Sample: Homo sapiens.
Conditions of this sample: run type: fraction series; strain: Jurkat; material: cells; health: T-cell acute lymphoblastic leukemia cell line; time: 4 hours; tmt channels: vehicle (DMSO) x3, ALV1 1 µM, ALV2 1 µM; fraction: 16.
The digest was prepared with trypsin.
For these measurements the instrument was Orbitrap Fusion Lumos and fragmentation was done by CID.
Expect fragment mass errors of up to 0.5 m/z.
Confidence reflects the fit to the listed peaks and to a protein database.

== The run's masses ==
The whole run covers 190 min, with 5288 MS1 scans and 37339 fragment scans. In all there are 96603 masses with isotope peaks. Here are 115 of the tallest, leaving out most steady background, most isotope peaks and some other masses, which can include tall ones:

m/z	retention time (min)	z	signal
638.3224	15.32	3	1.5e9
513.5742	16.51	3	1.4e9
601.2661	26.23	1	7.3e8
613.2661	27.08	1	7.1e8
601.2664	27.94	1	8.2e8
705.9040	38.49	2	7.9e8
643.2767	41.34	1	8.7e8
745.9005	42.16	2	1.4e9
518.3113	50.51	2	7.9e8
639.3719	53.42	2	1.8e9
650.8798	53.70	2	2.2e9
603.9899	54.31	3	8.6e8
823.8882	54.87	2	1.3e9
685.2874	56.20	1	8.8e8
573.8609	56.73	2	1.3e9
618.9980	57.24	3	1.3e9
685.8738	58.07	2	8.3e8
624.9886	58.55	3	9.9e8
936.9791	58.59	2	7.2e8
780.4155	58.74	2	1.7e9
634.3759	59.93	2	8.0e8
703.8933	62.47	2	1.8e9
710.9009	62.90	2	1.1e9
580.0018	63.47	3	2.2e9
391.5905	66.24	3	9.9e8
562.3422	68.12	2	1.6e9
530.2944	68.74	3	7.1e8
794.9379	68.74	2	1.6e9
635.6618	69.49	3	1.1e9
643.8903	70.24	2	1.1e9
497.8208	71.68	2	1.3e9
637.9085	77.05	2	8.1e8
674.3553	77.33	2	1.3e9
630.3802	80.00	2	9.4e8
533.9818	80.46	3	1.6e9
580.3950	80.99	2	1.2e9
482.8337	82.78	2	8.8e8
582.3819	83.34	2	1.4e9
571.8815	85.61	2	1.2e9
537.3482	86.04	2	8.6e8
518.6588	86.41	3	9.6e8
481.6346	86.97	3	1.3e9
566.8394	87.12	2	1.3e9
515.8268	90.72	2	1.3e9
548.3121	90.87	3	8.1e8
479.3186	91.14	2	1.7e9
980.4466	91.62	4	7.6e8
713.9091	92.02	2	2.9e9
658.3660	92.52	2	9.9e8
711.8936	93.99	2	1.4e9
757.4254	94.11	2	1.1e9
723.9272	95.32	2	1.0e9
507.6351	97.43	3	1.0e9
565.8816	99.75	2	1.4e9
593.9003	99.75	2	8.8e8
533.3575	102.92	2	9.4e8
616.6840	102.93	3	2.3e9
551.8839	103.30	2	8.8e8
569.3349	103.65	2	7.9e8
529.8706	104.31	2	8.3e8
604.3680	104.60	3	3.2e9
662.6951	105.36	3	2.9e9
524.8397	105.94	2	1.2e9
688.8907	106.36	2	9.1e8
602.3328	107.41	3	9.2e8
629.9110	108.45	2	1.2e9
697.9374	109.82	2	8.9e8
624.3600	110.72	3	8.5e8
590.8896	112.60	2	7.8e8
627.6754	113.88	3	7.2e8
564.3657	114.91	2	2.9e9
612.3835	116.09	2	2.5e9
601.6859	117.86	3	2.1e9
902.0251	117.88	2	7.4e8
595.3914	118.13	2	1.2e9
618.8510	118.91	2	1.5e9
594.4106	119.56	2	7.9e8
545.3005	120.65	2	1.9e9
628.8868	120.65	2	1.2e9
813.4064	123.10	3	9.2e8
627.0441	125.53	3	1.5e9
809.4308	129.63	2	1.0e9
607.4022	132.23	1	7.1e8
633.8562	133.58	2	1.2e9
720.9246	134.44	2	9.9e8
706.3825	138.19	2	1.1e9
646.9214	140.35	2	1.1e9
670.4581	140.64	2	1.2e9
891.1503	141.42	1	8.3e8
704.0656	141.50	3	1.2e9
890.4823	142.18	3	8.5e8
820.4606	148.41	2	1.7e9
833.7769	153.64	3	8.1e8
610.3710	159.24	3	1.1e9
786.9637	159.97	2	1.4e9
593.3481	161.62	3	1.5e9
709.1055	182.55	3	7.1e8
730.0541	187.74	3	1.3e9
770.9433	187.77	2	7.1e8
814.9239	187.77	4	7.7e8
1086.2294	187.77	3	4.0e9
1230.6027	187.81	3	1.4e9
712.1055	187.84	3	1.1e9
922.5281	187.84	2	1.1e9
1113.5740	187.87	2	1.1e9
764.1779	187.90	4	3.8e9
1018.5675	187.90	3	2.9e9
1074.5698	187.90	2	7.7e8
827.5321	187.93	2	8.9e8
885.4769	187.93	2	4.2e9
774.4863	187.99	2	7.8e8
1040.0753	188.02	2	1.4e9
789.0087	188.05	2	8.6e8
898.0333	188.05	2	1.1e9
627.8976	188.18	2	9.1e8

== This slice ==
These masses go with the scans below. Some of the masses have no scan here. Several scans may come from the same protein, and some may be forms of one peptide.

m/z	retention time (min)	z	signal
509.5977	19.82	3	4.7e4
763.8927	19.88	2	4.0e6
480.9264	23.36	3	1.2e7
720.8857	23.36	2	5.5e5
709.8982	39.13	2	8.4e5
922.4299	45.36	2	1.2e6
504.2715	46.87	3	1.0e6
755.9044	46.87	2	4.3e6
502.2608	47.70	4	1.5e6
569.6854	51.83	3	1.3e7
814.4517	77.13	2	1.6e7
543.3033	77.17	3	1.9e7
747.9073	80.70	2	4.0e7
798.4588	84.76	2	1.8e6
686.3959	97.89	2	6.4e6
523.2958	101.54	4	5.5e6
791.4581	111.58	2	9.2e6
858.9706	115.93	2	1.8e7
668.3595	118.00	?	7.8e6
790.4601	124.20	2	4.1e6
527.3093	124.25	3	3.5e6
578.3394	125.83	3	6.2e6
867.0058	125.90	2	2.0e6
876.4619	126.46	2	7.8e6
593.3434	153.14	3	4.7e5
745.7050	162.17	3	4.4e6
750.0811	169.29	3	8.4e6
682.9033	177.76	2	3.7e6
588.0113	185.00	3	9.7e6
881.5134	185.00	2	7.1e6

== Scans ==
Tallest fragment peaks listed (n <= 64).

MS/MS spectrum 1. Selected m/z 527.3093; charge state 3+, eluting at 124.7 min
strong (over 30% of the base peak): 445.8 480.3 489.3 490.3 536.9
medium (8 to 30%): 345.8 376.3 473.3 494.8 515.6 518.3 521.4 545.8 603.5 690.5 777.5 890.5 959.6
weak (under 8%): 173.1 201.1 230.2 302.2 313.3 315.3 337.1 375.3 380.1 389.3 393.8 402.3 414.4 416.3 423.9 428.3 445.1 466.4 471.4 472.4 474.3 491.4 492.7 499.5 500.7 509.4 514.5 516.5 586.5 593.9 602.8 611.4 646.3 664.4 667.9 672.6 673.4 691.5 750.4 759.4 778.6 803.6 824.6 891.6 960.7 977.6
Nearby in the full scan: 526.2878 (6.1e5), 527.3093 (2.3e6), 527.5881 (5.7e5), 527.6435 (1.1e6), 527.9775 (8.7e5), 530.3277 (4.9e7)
Assignments:
y1+ +K(tmt): 376.3
y3+ +LN: 603.5
y4+ +S: 690.5
y4++: 345.8
y5+ +I: 803.6
y5++: 402.3
y9++: 611.4
b4+: 664.4
b5+ +I: 777.5
b5++: 389.3
b6+ +I: 890.5
b6++: 445.8
b7+ +S: 977.6
b7++: 489.3
y3-NH3+: 586.5
y4-NH3+: 673.4
b7-H2O+: 959.6
b7-H2O++: 480.3
b9-H2O++: 593.9
y2-NH3+ or b2-NH3+: 473.3
y2+ or b2+: 490.3
b8-H2O++ or y8-H2O++: 536.9
y8++ or b8++: 545.8
prec-H2O+++: 521.4
y4+ M+1: 691.5
b5+ M+1: 778.6
b6+ M+1: 891.6
b7-H2O+ M+1: 960.7
Peptide candidates:
1. (tmt)-EMSSIISLNK(tmt) (firm, 99%)
Source protein: Centromere protein F (CENPF, P49454)

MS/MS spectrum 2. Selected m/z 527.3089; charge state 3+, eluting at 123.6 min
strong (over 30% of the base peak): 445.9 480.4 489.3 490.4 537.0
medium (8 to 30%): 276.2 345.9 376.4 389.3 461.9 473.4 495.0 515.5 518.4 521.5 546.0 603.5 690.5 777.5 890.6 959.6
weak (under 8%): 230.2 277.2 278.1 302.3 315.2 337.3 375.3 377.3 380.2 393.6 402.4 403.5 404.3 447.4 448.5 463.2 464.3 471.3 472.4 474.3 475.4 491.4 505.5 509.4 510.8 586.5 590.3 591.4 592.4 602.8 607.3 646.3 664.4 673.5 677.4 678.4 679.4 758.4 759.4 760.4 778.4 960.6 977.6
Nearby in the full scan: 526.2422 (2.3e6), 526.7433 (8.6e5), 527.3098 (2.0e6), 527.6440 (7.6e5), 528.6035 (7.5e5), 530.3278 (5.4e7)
Same precursor as scan 1. Recurring here: scan 1's b6++, b7+, b7++, y1+, y3+, y4+, y4++ and y5++.
Assignments:
y1+ +K(tmt): 376.4
y3+ +LN: 603.5
y4+ +S: 690.5
y4++: 345.9
y5++ +I: 402.4
b4+: 664.4
b5+ +I: 777.5
b5++: 389.3
b6+ +I: 890.6
b6++: 445.9
b7+ +S: 977.6
b7++: 489.3
y2-NH3+: 473.4
y3-NH3+: 586.5
y4-NH3+: 673.5
b5-H2O+: 759.4
b7-H2O+: 959.6
b7-H2O++: 480.4
y2+ or b2+: 490.4
b8-H2O++ or y8-H2O++: 537.0
b8++ or y8++: 546.0
prec-H2O+++: 521.5
y1+ M+1: 377.3
y2-NH3+ M+1: 474.3
b5+ M+1: 778.4
b7-H2O+ M+1: 960.6
Peptide candidates:
1. (tmt)-EMSSIISLNK(tmt) (firm, 99%)
Source protein: Centromere protein F (CENPF, P49454)

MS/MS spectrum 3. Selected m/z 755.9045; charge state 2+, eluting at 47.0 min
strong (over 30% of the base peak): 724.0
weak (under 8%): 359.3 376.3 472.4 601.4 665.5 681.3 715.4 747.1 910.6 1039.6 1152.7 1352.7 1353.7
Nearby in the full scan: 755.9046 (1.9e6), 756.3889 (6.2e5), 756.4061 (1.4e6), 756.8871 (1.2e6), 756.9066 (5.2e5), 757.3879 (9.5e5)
Assignments:
y1+ +K(tmt): 376.3
b3+ +(tmt)-EIE: 601.4
b4+ +N: 715.4
prec-H2O++: 747.1
Peptide candidates:
1. (tmt)-EIENM(ox)C(cam)LK(tmt) (good, 90%)
Source protein: Centromere protein F (CENPF, P49454)

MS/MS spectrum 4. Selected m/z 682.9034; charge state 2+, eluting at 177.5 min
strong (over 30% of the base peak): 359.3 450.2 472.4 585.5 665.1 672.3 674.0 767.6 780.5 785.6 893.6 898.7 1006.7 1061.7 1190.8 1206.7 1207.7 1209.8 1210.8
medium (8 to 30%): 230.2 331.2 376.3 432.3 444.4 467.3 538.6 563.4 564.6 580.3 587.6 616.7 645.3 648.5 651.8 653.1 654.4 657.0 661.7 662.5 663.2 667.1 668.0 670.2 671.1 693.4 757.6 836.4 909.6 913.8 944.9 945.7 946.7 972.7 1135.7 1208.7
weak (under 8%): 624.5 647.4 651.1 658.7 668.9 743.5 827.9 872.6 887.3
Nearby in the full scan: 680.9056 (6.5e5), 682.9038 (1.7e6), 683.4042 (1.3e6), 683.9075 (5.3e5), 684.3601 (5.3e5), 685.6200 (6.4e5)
Assignments:
y3+ +YER: 467.3
y4+ +I: 580.3
y5+ +L: 693.4
y6+ +S: 780.5
y7+ +L: 893.6
y8+ +L: 1006.7
b1+ +(tmt)-E: 359.3
b2+ +L: 472.4
b3+ +L: 585.5
b5+ +SL: 785.6
b6+ +I: 898.7
b7+ +Y: 1061.7
b8+ +E: 1190.8
y3-NH3+: 450.2
y4-NH3+: 563.4
b5-H2O+: 767.6
a1+: 331.2
a2+: 444.4
a5+: 757.6
prec-H2O++: 674.0
Peptide candidates:
1. (tmt)-ELLSLIYER (firm, 99%)
Source protein: Bromodomain and WD repeat-containing protein 3 (BRWD3, Q6RI45)

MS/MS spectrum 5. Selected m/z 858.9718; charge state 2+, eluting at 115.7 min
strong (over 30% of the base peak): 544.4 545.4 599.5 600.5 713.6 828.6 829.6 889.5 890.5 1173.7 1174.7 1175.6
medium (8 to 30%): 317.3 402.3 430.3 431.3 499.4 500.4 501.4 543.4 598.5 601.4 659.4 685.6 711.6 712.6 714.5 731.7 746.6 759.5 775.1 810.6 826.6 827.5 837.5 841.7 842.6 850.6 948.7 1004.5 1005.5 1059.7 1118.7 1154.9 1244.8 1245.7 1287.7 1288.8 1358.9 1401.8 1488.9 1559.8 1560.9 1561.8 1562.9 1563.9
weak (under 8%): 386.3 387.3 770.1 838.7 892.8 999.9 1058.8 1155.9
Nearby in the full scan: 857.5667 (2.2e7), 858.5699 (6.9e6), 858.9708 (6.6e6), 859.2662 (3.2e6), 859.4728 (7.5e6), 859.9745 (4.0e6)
Assignments:
y5+: 544.4
y6+ +D: 659.4
y8+ +TE: 889.5
y9+ +D: 1004.5
y11+ +GI: 1174.7
y12+ +L: 1287.7
b1+ +(tmt)-S: 317.3
b2+ +L: 430.3
b3+ +L: 543.4
b4+ +G: 600.5
b5+ +I: 713.6
b6+ +D: 828.6
b8+ +TE: 1058.8
b9+ +D: 1173.7
b10+ +A: 1244.8
b6-H2O+: 810.6
a2+: 402.3
a5+: 685.6
b2+ M+1: 431.3
y5+ M+1: 545.4
b4+ M+1: 601.4
b5+ M+1: 714.5
y11+ M+1: 1175.6
Peptide candidates:
1. (tmt)-SLLGIDTEDAIQGR (firm, 99%)
Source protein: Centromere protein F (CENPF, P49454)

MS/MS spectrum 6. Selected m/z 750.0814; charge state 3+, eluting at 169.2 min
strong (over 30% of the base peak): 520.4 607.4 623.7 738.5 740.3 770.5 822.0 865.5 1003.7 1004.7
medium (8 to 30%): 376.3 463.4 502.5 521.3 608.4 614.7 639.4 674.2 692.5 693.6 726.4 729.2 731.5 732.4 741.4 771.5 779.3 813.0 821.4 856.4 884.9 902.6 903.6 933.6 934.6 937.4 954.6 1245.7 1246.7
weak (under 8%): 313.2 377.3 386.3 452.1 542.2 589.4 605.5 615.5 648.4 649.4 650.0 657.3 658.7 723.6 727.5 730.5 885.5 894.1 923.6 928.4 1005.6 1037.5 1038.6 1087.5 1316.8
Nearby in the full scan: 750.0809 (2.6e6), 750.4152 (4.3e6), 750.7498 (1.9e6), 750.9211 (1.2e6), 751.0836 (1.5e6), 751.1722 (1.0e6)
Assignments:
y1+ +K(tmt): 376.3
y2+ +S: 463.4
y3+ +G: 520.4
y4+ +S: 607.4
y5+ +Y: 770.5
y6+ +Y: 933.6
y9+ +PSQ: 1245.7
y9++: 623.7
y10++ +T: 674.2
y11++ +L: 730.5
y12++ +P: 779.3
b4+: 692.5
b6+ +PL: 902.6
b7+ +T: 1003.7
b10++ +PSQ: 658.7
b11++ +Y: 740.3
b15++: 937.4
y4-H2O+: 589.4
b7++ or y3-H2O+: 502.5
y1+ M+1: 377.3
y3+ M+1: 521.3
y4+ M+1: 608.4
b4+ M+1: 693.6
b6+ M+1: 903.6
y6+ M+1: 934.6
Peptide candidates:
1. (tmt)-IFTTPLTPSQYYSGSK(tmt) (firm, 99%)
Source protein: Centromere protein F (CENPF, P49454)

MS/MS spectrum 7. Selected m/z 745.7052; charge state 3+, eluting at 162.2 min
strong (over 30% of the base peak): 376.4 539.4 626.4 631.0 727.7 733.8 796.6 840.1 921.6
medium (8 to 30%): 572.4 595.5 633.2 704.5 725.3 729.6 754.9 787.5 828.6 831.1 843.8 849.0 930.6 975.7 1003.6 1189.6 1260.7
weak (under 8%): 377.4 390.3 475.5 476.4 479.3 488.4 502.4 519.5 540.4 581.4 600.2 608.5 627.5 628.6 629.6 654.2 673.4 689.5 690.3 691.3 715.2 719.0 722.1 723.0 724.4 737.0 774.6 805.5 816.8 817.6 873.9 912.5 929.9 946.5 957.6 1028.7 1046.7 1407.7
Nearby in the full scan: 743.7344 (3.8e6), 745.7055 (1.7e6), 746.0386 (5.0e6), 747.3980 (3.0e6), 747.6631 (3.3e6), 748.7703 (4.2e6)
Assignments:
y1+ +K(tmt): 376.4
y2+ +Y: 539.4
y3+ +S: 626.4
y4+ +T: 727.7
y5+ +T: 828.6
y6+ +F: 975.7
y6++: 488.4
y7+ +A: 1046.7
y10++ +C(cam)GW: 725.3
b1+ +(tmt)-C(cam): 390.3
b4+ +PLE: 729.6
b6+ +GC(cam): 946.5
b7+ +G: 1003.6
b7++: 502.4
b8+ +W: 1189.6
b8++: 595.5
b9+ +A: 1260.7
b9++: 631.0
b10+ +F: 1407.7
b10++: 704.5
b11++ +T: 754.9
b12++ +T: 805.5
b13++ +S: 849.0
b14++ +Y: 930.6
y6-H2O+: 957.6
y7-H2O+: 1028.7
b12-H2O++: 796.6
b13-H2O++: 840.1
b14-H2O++: 921.6
a3+: 572.4
y1+ M+1: 377.4
y2+ M+1: 540.4
y3+ M+1: 627.5
Peptide candidates:
1. (tmt)-C(cam)PLEGC(cam)GWAFTTSYK(tmt) (firm, 99%)
Source protein: Zinc finger protein ZXDC (ZXDC, Q2QGD7)

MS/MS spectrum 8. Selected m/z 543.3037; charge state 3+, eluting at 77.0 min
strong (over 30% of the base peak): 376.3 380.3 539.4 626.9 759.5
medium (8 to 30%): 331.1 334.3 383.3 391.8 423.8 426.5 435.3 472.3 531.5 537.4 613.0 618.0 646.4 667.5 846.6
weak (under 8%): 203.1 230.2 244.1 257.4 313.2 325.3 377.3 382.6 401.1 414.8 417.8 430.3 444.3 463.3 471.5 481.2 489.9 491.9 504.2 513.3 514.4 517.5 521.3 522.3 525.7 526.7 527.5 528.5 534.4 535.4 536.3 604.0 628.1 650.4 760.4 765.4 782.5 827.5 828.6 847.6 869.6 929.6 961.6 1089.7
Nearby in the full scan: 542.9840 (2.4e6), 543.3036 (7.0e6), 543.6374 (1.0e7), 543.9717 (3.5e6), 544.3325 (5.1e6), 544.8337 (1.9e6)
Assignments:
y1+ +K(tmt): 376.3
y2+ +Y: 539.4
y3+ +Q: 667.5
y3++: 334.3
y4+ +D: 782.5
y4++: 391.8
y5+ +S: 869.6
y5++: 435.3
y6++ +L: 491.9
b2+ +(tmt)-SI: 430.3
b3+ +S: 517.5
b4+ +E: 646.4
b5+ +L: 759.5
b5++: 380.3
b6+ +S: 846.6
b6++: 423.8
b7+ +D: 961.6
b8+ +Q: 1089.7
b9++ +Y: 626.9
y2-NH3+: 522.3
y4-NH3+: 765.4
y5-H2O++: 426.5
b6-H2O+: 828.6
b6-H2O++: 414.8
b7-H2O++: 472.3
b9-H2O++: 618.0
prec-H2O+++: 537.4
y1+ M+1: 377.3
b5+ M+1: 760.4
b6+ M+1: 847.6
Peptide candidates:
1. (tmt)-SISELSDQYK(tmt) (firm, 99%)
Source protein: Centromere protein F (CENPF, P49454)

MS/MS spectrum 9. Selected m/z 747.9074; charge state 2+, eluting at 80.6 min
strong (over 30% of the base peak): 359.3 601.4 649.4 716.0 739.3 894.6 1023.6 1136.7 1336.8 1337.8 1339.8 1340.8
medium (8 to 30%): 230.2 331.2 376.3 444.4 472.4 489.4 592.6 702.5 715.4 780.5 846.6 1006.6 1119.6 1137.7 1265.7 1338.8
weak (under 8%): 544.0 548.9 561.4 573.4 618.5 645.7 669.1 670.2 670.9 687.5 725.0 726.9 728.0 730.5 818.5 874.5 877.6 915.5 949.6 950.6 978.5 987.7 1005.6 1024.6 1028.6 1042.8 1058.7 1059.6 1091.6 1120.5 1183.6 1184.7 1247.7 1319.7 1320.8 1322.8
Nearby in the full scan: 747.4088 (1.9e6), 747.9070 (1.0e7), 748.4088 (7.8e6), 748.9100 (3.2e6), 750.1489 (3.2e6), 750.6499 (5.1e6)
Against scan 3, the neutral mass is about 15.99 Da lighter. Shared peaks include that scan's b3+, b4+ and y1+.
Assignments:
y1+ +K(tmt): 376.3
y2+ +L: 489.4
y3+ +C(cam): 649.4
y4+ +M: 780.5
y5+ +N: 894.6
y6+ +E: 1023.6
y7+ +I: 1136.7
b1+ +(tmt)-E: 359.3
b2+ +I: 472.4
b3+ +E: 601.4
b4+ +N: 715.4
b5+ +M: 846.6
b7+ +C(cam)L: 1119.6
y5-NH3+: 877.6
y6-H2O+: 1005.6
a1+: 331.2
a2+: 444.4
a3+: 573.4
a4+: 687.5
a5+: 818.5
a6+: 978.5
a7+: 1091.6
b6+ or y6-NH3+: 1006.6
prec-H2O++: 739.3
y6+ M+1: 1024.6
b7+ M+1: 1120.5
y7+ M+1: 1137.7
Peptide candidates:
1. (tmt)-EIENMC(cam)LK(tmt) (firm, 99%)
Source protein: Centromere protein F (CENPF, P49454)

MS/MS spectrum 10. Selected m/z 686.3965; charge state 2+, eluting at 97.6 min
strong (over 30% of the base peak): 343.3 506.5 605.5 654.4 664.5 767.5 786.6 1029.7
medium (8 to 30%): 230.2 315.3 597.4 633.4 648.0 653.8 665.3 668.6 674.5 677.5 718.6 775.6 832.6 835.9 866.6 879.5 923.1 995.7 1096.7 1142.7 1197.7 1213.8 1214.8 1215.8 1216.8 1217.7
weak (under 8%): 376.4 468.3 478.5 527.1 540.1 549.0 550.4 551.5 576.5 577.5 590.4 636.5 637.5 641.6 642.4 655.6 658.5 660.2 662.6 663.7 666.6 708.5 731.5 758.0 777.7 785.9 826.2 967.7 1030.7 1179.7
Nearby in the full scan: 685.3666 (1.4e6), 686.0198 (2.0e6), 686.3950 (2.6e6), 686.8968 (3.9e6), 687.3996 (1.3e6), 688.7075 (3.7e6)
Assignments:
y5+: 597.4
y6+ +G: 654.4
y7+ +I: 767.5
y8+ +V: 866.6
y9+ +Y: 1029.7
b1+ +(tmt)-I: 343.3
b2+ +Y: 506.5
b3+ +V: 605.5
b4+ +I: 718.6
b5+ +G: 775.6
b6+ +G: 832.6
b7+ +Y: 995.7
b8+ +T: 1096.7
b9+ +T: 1197.7
y6-H2O+: 636.5
b9-H2O+: 1179.7
a1+: 315.3
a2+: 478.5
a3+: 577.5
a7+: 967.7
prec-H2O++: 677.5
y6+ M+1: 655.6
y9+ M+1: 1030.7
Peptide candidates:
1. (tmt)-IYVIGGYTTR (firm, 99%)
Source protein: Kelch-like protein 42 (KLHL42, Q9P2K6)

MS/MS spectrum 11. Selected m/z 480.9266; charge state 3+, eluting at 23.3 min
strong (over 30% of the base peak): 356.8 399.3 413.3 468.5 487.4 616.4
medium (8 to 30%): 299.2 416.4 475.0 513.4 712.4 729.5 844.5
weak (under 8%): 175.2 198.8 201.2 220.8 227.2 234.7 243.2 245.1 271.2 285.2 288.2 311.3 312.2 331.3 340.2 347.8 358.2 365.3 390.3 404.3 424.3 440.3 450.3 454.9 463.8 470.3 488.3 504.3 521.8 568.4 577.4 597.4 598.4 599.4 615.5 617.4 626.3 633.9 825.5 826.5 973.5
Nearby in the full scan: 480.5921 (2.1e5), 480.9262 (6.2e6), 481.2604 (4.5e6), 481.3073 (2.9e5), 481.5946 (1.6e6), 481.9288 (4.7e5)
Assignments:
y1+ +R: 175.2
y2+ +I: 288.2
y3+ +Q: 416.4
y4+ +A: 487.4
y5+ +E: 616.4
y6+ +I: 729.5
y6++: 365.3
y7+ +D: 844.5
y8+ +E: 973.5
b2++ +(tmt)-TH: 234.7
b3+ +E: 597.4
b3++: 299.2
b4+ +D: 712.4
b4++: 356.8
b5+ +I: 825.5
b5++: 413.3
b7++ +EA: 513.4
b8++ +Q: 577.4
y3-NH3+: 399.3
prec-H2O+++: 475.0
y4+ M+1: 488.3
y5+ M+1: 617.4
b5+ M+1: 826.5
Peptide candidates:
1. (tmt)-THEDIEAQIR (firm, 99%)
Source protein: Splicing factor 3B subunit 1 (SF3B1, O75533)

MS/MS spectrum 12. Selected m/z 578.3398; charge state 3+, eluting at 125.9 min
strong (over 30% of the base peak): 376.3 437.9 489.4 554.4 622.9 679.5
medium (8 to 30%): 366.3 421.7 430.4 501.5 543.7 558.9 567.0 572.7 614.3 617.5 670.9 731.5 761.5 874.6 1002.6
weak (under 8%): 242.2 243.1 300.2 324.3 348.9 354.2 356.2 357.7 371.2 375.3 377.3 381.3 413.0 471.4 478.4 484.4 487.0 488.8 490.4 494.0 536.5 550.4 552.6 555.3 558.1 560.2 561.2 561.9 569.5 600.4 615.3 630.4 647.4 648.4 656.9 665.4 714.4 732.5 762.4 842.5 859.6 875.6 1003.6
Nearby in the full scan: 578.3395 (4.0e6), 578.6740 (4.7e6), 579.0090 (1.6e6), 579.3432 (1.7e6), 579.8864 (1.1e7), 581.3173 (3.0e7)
Assignments:
y1+ +K(tmt): 376.3
y2+ +L: 489.4
y3+ +Q: 617.5
y4+ +N: 731.5
y4++: 366.3
y5+ +Q: 859.6
y5++: 430.4
y6++ +L: 487.0
y7++ +M: 552.6
b4+: 630.4
b5+ +M: 761.5
b5++: 381.3
b6+ +L: 874.6
b6++: 437.9
b7+ +Q: 1002.6
b8++ +N: 558.9
b9++ +Q: 622.9
b10++ +L: 679.5
y2-H2O+: 471.4
y5-NH3+: 842.5
b3+ or b7++: 501.5
prec-H2O+++: 572.7
y1+ M+1: 377.3
y2+ M+1: 490.4
y4+ M+1: 732.5
b5+ M+1: 762.4
b6+ M+1: 875.6
b7+ M+1: 1003.6
Peptide candidates:
1. (tmt)-TAVEMLQNQLK(tmt) (firm, 99%)
Source protein: Centromere protein F (CENPF, P49454)

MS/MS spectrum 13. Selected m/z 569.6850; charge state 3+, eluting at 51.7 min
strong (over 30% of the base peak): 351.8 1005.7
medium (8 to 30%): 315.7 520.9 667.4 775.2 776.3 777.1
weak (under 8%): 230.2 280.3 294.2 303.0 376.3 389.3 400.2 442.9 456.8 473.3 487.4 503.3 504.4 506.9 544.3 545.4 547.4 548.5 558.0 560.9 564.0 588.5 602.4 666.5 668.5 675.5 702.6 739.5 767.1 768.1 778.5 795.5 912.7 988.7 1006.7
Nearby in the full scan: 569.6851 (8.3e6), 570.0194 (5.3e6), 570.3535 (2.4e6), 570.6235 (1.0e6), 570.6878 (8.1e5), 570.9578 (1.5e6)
Assignments:
y1+ +K(tmt): 376.3
y2+ +Q: 504.4
y3+ +Y: 667.4
y4+ +Q: 795.5
y6+ +PL: 1005.7
y7++ +D: 560.9
b1++ +(tmt)-K(tmt): 294.2
b2+ +D: 702.6
b2++: 351.8
b4+ +PL: 912.7
b4++: 456.8
b5++ +Q: 520.9
b6++ +Y: 602.4
b7++ +Q: 666.5
y3+ M+1: 668.5
y6+ M+1: 1006.7
Peptide candidates:
1. (tmt)-K(tmt)DPLQYQK(tmt) (firm, 99%)
Source protein: RecQ-mediated genome instability protein 1 (RMI1, Q9H9A7)

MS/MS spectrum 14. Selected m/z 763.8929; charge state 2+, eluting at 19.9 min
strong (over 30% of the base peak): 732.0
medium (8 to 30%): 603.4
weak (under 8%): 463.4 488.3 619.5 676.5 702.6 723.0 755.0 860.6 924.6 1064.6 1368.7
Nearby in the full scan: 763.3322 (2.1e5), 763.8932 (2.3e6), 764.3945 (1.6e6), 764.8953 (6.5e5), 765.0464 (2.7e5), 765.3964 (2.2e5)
Assignments:
y2+ +SK(tmt): 463.4
y4+ +GV: 619.5
y7+ +GTM(ox): 924.6
b2+ +(tmt)-EE: 488.3
b3+ +N(deam): 603.4
b8+: 1064.6
prec-H2O++: 755.0
Peptide candidates:
1. (tmt)-EEN(deam)GTM(ox)GVSK(tmt) (good, 85%)
Source protein: THO complex subunit 2 (THOC2, Q8NI27)

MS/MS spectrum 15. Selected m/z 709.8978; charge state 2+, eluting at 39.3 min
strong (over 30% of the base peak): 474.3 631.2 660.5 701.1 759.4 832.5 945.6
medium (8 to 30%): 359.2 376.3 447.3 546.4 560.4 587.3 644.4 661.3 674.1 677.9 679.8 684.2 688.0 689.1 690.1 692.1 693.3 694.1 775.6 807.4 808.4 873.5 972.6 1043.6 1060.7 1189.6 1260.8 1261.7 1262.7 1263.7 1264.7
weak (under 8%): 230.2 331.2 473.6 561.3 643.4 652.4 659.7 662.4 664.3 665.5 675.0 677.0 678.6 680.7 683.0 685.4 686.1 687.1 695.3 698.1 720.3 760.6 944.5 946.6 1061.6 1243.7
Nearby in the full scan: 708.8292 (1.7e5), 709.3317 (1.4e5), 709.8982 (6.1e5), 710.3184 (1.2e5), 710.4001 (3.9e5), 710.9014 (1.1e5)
Assignments:
y1+ +K(tmt): 376.3
y2+ +A: 447.3
y3+ +V: 546.4
y4+ +N: 660.5
y5+ +D: 775.6
y6+ +G: 832.5
y7+ +I: 945.6
y7++: 473.6
y8+ +D: 1060.7
b1+ +(tmt)-E: 359.2
b2+ +D: 474.3
b3+ +I: 587.3
b4+ +G: 644.4
b5+ +D: 759.4
b6+ +N: 873.5
b7+ +V: 972.6
b8+ +A: 1043.6
y4-NH3+: 643.4
a1+: 331.2
a7+: 944.5
prec-H2O++: 701.1
y4+ M+1: 661.3
b5+ M+1: 760.6
y7+ M+1: 946.6
y8+ M+1: 1061.6
Peptide candidates:
1. (tmt)-EDIGDNVAK(tmt) (firm, 99%)
Source protein: Centromere protein F (CENPF, P49454)

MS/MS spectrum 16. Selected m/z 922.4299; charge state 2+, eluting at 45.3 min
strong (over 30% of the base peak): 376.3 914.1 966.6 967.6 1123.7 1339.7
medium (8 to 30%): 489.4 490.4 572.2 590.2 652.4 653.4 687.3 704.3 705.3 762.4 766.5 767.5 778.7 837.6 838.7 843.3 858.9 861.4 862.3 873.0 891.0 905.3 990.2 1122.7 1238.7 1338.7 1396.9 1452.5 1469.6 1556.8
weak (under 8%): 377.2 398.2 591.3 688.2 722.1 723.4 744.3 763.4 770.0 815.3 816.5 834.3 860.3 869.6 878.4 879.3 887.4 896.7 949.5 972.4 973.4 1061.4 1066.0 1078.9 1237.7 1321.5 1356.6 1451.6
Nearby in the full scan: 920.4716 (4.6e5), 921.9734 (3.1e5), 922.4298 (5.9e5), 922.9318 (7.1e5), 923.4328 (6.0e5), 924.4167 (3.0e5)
Assignments:
y1+ +K(tmt): 376.3
y2+ +I: 489.4
y3+ +Y: 652.4
y4+ +N: 766.5
y5+ +A: 837.6
y6+ +E: 966.6
y8+ +GV: 1122.7
y9+ +D: 1237.7
y10+ +T: 1338.7
y12++ +C(cam)G: 778.7
b8+: 878.4
y6-NH3+: 949.5
b5-NH3+: 590.2
b6-H2O+: 704.3
b6-NH3+: 705.3
b8-H2O+: 860.3
b8-NH3+: 861.4
b10-NH3+: 1061.4
b13-NH3+: 1451.6
y1+ M+1: 377.2
y2+ M+1: 490.4
y3+ M+1: 653.4
b8-NH3+ M+1: 862.3
Peptide candidates:
1. QC(cam)C(cam)GTDGVEANYIK(tmt) (firm, 99%)
Source protein: Splicing factor 3B subunit 1 (SF3B1, O75533)

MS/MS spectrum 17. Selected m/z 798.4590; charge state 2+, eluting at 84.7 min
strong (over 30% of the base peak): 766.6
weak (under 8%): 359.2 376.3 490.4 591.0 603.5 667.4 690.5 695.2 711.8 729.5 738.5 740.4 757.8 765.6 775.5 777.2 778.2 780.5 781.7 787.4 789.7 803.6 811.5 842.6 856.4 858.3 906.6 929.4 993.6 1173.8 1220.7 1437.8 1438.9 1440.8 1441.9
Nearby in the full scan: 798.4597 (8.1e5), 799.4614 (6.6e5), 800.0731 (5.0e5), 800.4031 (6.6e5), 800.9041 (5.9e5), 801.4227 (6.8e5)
Compared with scan 1, this peptide measures about 16.00 Da heavier. The peaks in common include that scan's y1+, y3+ and y4+. Moved by the same mass: that scan's b6+ to 906.6, b7+ to 993.6.
Assignments:
y1+ +K(tmt): 376.3
y2+ +N: 490.4
y3+ +L: 603.5
y4+ +S: 690.5
b6+: 906.6
b7+ +S: 993.6
prec-H2O++: 789.7
Peptide candidates:
1. (tmt)-EM(ox)SSIISLNK(tmt) (good, 90%)
Source protein: Centromere protein F (CENPF, P49454)

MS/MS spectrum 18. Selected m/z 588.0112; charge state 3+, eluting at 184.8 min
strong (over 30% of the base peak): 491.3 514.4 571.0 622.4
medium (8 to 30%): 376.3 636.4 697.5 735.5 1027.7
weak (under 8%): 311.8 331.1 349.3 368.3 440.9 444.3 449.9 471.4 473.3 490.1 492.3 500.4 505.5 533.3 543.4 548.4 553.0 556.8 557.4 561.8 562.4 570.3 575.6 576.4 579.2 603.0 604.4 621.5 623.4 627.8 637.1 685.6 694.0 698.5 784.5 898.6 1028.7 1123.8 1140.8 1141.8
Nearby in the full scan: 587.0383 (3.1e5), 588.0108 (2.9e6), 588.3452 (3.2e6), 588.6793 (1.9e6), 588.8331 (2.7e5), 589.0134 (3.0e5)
Assignments:
y1+ +K(tmt): 376.3
y2+ +D: 491.3
y3+ +M: 622.4
y3++: 311.8
y4+ +I: 735.5
y4++: 368.3
y7++ +SNE: 533.3
b2+ +(tmt)-LQ: 471.4
b4+ +LL: 697.5
b5+ +S: 784.5
b6+ +N: 898.6
b7+ +E: 1027.7
b7++: 514.4
b8+ +I: 1140.8
b8++: 571.0
b9++ +M: 636.4
b10++ +D: 694.0
y3-H2O+: 604.4
y2+ M+1: 492.3
y3+ M+1: 623.4
b4+ M+1: 698.5
b7+ M+1: 1028.7
b8+ M+1: 1141.8
Peptide candidates:
1. (tmt)-LQLLSNEIMDK(tmt) (firm, 99%)
Source protein: Centromere protein F (CENPF, P49454)

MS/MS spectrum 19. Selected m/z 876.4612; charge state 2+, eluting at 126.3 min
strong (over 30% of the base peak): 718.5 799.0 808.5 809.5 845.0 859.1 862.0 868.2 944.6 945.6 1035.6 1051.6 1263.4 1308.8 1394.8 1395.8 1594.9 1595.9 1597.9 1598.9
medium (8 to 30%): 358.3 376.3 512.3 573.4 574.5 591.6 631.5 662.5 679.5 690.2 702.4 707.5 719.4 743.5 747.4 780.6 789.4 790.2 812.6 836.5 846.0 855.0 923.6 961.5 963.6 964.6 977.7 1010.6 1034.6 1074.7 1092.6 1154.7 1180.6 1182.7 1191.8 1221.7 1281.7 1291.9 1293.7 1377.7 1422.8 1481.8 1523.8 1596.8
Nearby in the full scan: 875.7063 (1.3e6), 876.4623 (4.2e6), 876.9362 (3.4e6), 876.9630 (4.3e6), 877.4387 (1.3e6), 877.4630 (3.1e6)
Assignments:
y6+: 718.5
y8+ +PE: 944.6
y12+: 1394.8
b1+ +(tmt)-Q: 358.3
b4+ +SSF: 679.5
b5+ +E: 808.5
b7+ +PE: 1034.6
y12-NH3+: 1377.7
b4-NH3+: 662.5
Peptide candidates:
1. (tmt)-QSSFEPEFVISPR (speculative, 35%)
Source protein: RecQ-mediated genome instability protein 1 (RMI1, Q9H9A7), if the peptide is right

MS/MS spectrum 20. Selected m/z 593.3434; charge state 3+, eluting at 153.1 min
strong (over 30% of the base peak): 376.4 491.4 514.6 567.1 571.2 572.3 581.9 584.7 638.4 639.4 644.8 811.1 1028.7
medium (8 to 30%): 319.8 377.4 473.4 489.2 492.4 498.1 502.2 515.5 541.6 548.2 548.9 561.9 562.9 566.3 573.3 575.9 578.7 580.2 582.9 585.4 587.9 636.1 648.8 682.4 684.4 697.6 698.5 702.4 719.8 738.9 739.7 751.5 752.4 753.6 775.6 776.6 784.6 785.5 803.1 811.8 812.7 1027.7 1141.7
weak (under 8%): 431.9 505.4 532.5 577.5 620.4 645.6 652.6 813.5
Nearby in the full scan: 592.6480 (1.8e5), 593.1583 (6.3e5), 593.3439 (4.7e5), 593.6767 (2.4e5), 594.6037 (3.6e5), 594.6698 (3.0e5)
Relative to scan 18, this peptide measures about 16.00 Da heavier. The peaks in common include that scan's b4+, b5+, b7+, b7++, b8++, y1+ and y2+. Moved by the same mass, divided by the ion's charge: that scan's b9++ to 644.8, y3+ to 638.4, y3++ to 319.8, y4+ to 751.5, y7++ to 541.6.
Assignments:
y1+ +K(tmt): 376.4
y2+ +D: 491.4
y3+ +M(ox): 638.4
y3++: 319.8
y4+ +I: 751.5
y6++ +NE: 498.1
y7++ +S: 541.6
b4+: 697.6
b5+ +S: 784.6
b7+ +NE: 1027.7
b7++: 514.6
b8++ +I: 571.2
b9++ +M(ox): 644.8
y2-H2O+: 473.4
y3-H2O+: 620.4
y5-H2O++: 431.9
y7-H2O++: 532.5
b7-H2O++: 505.4
b8-H2O++: 561.9
y1+ M+1: 377.4
y2+ M+1: 492.4
y3+ M+1: 639.4
Peptide candidates:
1. (tmt)-LQLLSNEIM(ox)DK(tmt) (firm, 99%)
Source protein: Centromere protein F (CENPF, P49454)

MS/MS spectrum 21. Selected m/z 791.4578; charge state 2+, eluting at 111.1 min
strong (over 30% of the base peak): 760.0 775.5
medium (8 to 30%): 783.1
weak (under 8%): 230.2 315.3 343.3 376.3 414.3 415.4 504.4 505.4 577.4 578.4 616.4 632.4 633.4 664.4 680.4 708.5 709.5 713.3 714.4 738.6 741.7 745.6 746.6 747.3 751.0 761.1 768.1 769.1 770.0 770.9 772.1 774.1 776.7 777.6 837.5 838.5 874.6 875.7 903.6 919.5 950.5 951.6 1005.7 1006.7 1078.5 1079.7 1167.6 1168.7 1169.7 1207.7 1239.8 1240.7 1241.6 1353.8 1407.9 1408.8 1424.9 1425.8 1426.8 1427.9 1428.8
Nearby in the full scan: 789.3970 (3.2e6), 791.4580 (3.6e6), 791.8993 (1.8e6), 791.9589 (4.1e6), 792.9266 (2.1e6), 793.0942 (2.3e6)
Assignments:
y1+ +K(tmt): 376.3
y2+ +Q: 504.4
y3+ +Q: 632.4
y4+ +L: 745.6
y5+ +E: 874.6
y6+ +M: 1005.7
y8+ +AY: 1239.8
b1+ +(tmt)-L: 343.3
b2+ +A: 414.3
b3+ +Y: 577.4
b4+ +M: 708.5
b5+ +E: 837.5
a4+: 680.4
y2+ M+1: 505.4
Peptide candidates:
1. (tmt)-LAYMELQQK(tmt) (good, 90%)
Source protein: Centromere protein F (CENPF, P49454)

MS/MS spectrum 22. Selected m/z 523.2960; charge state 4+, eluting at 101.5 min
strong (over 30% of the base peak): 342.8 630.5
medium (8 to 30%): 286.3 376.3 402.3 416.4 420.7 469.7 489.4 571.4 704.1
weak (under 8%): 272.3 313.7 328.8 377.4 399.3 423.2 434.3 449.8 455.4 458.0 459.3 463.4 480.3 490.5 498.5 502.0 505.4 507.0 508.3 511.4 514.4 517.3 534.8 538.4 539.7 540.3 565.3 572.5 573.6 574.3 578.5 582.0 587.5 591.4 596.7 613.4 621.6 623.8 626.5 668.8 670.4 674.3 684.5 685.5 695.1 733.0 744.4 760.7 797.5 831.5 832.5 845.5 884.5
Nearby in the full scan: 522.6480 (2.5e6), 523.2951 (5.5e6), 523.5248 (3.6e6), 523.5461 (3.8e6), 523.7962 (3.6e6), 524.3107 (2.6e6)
Assignments:
y1+ +K(tmt): 376.3
y2+ +I: 489.4
y3+ +H: 626.5
y7++: 538.4
y8++ +S: 582.0
y9++ +P: 630.5
y9+++: 420.7
y10++ +F: 704.1
y10+++: 469.7
b3+ +(tmt)-FGH: 571.4
b3++: 286.3
b4+ +I: 684.5
b4++: 342.8
b5+ +F: 831.5
b9++: 587.5
b11++ +YQ: 733.0
b5++ or b2-H2O+: 416.4
b3+ M+1: 572.5
b4+ M+1: 685.5
b5+ M+1: 832.5
Peptide candidates:
1. (tmt)-FGHIFPSSAYQHIK(tmt) (firm, 99%)
Source protein: Bromodomain and WD repeat-containing protein 3 (BRWD3, Q6RI45)

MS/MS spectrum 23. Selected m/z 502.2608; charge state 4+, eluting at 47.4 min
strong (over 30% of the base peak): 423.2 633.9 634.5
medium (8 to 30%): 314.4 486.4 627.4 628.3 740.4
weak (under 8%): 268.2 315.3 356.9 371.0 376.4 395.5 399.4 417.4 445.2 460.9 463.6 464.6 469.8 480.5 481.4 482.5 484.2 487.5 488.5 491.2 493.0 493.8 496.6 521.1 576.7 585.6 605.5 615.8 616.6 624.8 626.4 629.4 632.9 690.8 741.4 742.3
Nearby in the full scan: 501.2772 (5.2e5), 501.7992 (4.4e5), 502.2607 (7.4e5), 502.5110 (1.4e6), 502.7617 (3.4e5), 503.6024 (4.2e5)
Assignments:
y1+ +K(tmt): 376.4
y6++: 521.1
y7++ +E: 585.6
y8++ +P: 633.9
y8+++: 423.2
y9++ +I: 690.8
b2+ +(tmt)-SY: 480.5
b3+ +M(ox): 627.4
b3++: 314.4
b4+ +I: 740.4
b3+ M+1: 628.3
b4+ M+1: 741.4
Peptide candidates:
1. (tmt)-SYM(ox)IPENEFHHK(tmt) (firm, 99%)
Source protein: THO complex subunit 2 (THOC2, Q8NI27)

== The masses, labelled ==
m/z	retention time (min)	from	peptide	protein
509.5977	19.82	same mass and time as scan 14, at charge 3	(tmt)-EEN(deam)GTM(ox)GVSK(tmt)	THOC2
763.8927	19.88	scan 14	(tmt)-EEN(deam)GTM(ox)GVSK(tmt)	THOC2
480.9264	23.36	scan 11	(tmt)-THEDIEAQIR	SF3B1
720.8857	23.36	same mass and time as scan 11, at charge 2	(tmt)-THEDIEAQIR	SF3B1
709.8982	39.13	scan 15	(tmt)-EDIGDNVAK(tmt)	CENPF
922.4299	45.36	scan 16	QC(cam)C(cam)GTDGVEANYIK(tmt)	SF3B1
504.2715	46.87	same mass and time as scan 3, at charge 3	(tmt)-EIENM(ox)C(cam)LK(tmt)	CENPF
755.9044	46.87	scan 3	(tmt)-EIENM(ox)C(cam)LK(tmt)	CENPF
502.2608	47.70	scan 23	(tmt)-SYM(ox)IPENEFHHK(tmt)	THOC2
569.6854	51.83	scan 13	(tmt)-K(tmt)DPLQYQK(tmt)	RMI1
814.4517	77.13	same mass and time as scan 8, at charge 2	(tmt)-SISELSDQYK(tmt)	CENPF
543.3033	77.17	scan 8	(tmt)-SISELSDQYK(tmt)	CENPF
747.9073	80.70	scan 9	(tmt)-EIENMC(cam)LK(tmt)	CENPF
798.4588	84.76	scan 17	(tmt)-EM(ox)SSIISLNK(tmt)	CENPF
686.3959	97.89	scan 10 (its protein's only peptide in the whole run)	(tmt)-IYVIGGYTTR	KLHL42 (rests on one peptide)
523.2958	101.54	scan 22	(tmt)-FGHIFPSSAYQHIK(tmt)	BRWD3
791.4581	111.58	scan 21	(tmt)-LAYMELQQK(tmt)	CENPF
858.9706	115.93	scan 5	(tmt)-SLLGIDTEDAIQGR	CENPF
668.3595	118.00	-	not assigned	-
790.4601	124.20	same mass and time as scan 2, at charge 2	(tmt)-EMSSIISLNK(tmt)	CENPF
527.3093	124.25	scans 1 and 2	(tmt)-EMSSIISLNK(tmt)	CENPF
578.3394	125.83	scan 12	(tmt)-TAVEMLQNQLK(tmt)	CENPF
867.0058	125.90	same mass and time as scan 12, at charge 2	(tmt)-TAVEMLQNQLK(tmt)	CENPF
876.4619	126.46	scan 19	(tmt)-QSSFEPEFVISPR (only a guess)	RMI1, if the peptide is right
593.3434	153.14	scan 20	(tmt)-LQLLSNEIM(ox)DK(tmt)	CENPF
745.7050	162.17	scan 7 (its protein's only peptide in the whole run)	(tmt)-C(cam)PLEGC(cam)GWAFTTSYK(tmt)	ZXDC (rests on one peptide)
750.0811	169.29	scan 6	(tmt)-IFTTPLTPSQYYSGSK(tmt)	CENPF
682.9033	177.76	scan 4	(tmt)-ELLSLIYER	BRWD3
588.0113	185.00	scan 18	(tmt)-LQLLSNEIMDK(tmt)	CENPF
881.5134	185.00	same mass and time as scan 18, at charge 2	(tmt)-LQLLSNEIMDK(tmt)	CENPF

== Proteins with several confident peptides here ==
- Scans 1, 2, 3, 5, 6, 8, 9, 12, 15, 17, 18, 20 and 21: 9 peptides of Centromere protein F (CENPF, P49454). These scans cover residues 148-163, 698-706, 717-724, 739-749, 957-966, 1010-1019, 1654-1667, 1880-1888 and 2256-2266 of its 3114 residues.
- Scans 4 and 22: 2 peptides of Bromodomain and WD repeat-containing protein 3 (BRWD3, Q6RI45). These scans cover residues 158-171 and 1311-1319 of its 1802 residues.
- Scans 11 and 16: 2 peptides of Splicing factor 3B subunit 1 (SF3B1, O75533). These scans cover residues 7-16 and 794-807 of its 1304 residues.
- Scans 14 and 23: 2 peptides of THO complex subunit 2 (THOC2, Q8NI27). These scans cover residues 1178-1189 and 1502-1511 of its 1593 residues.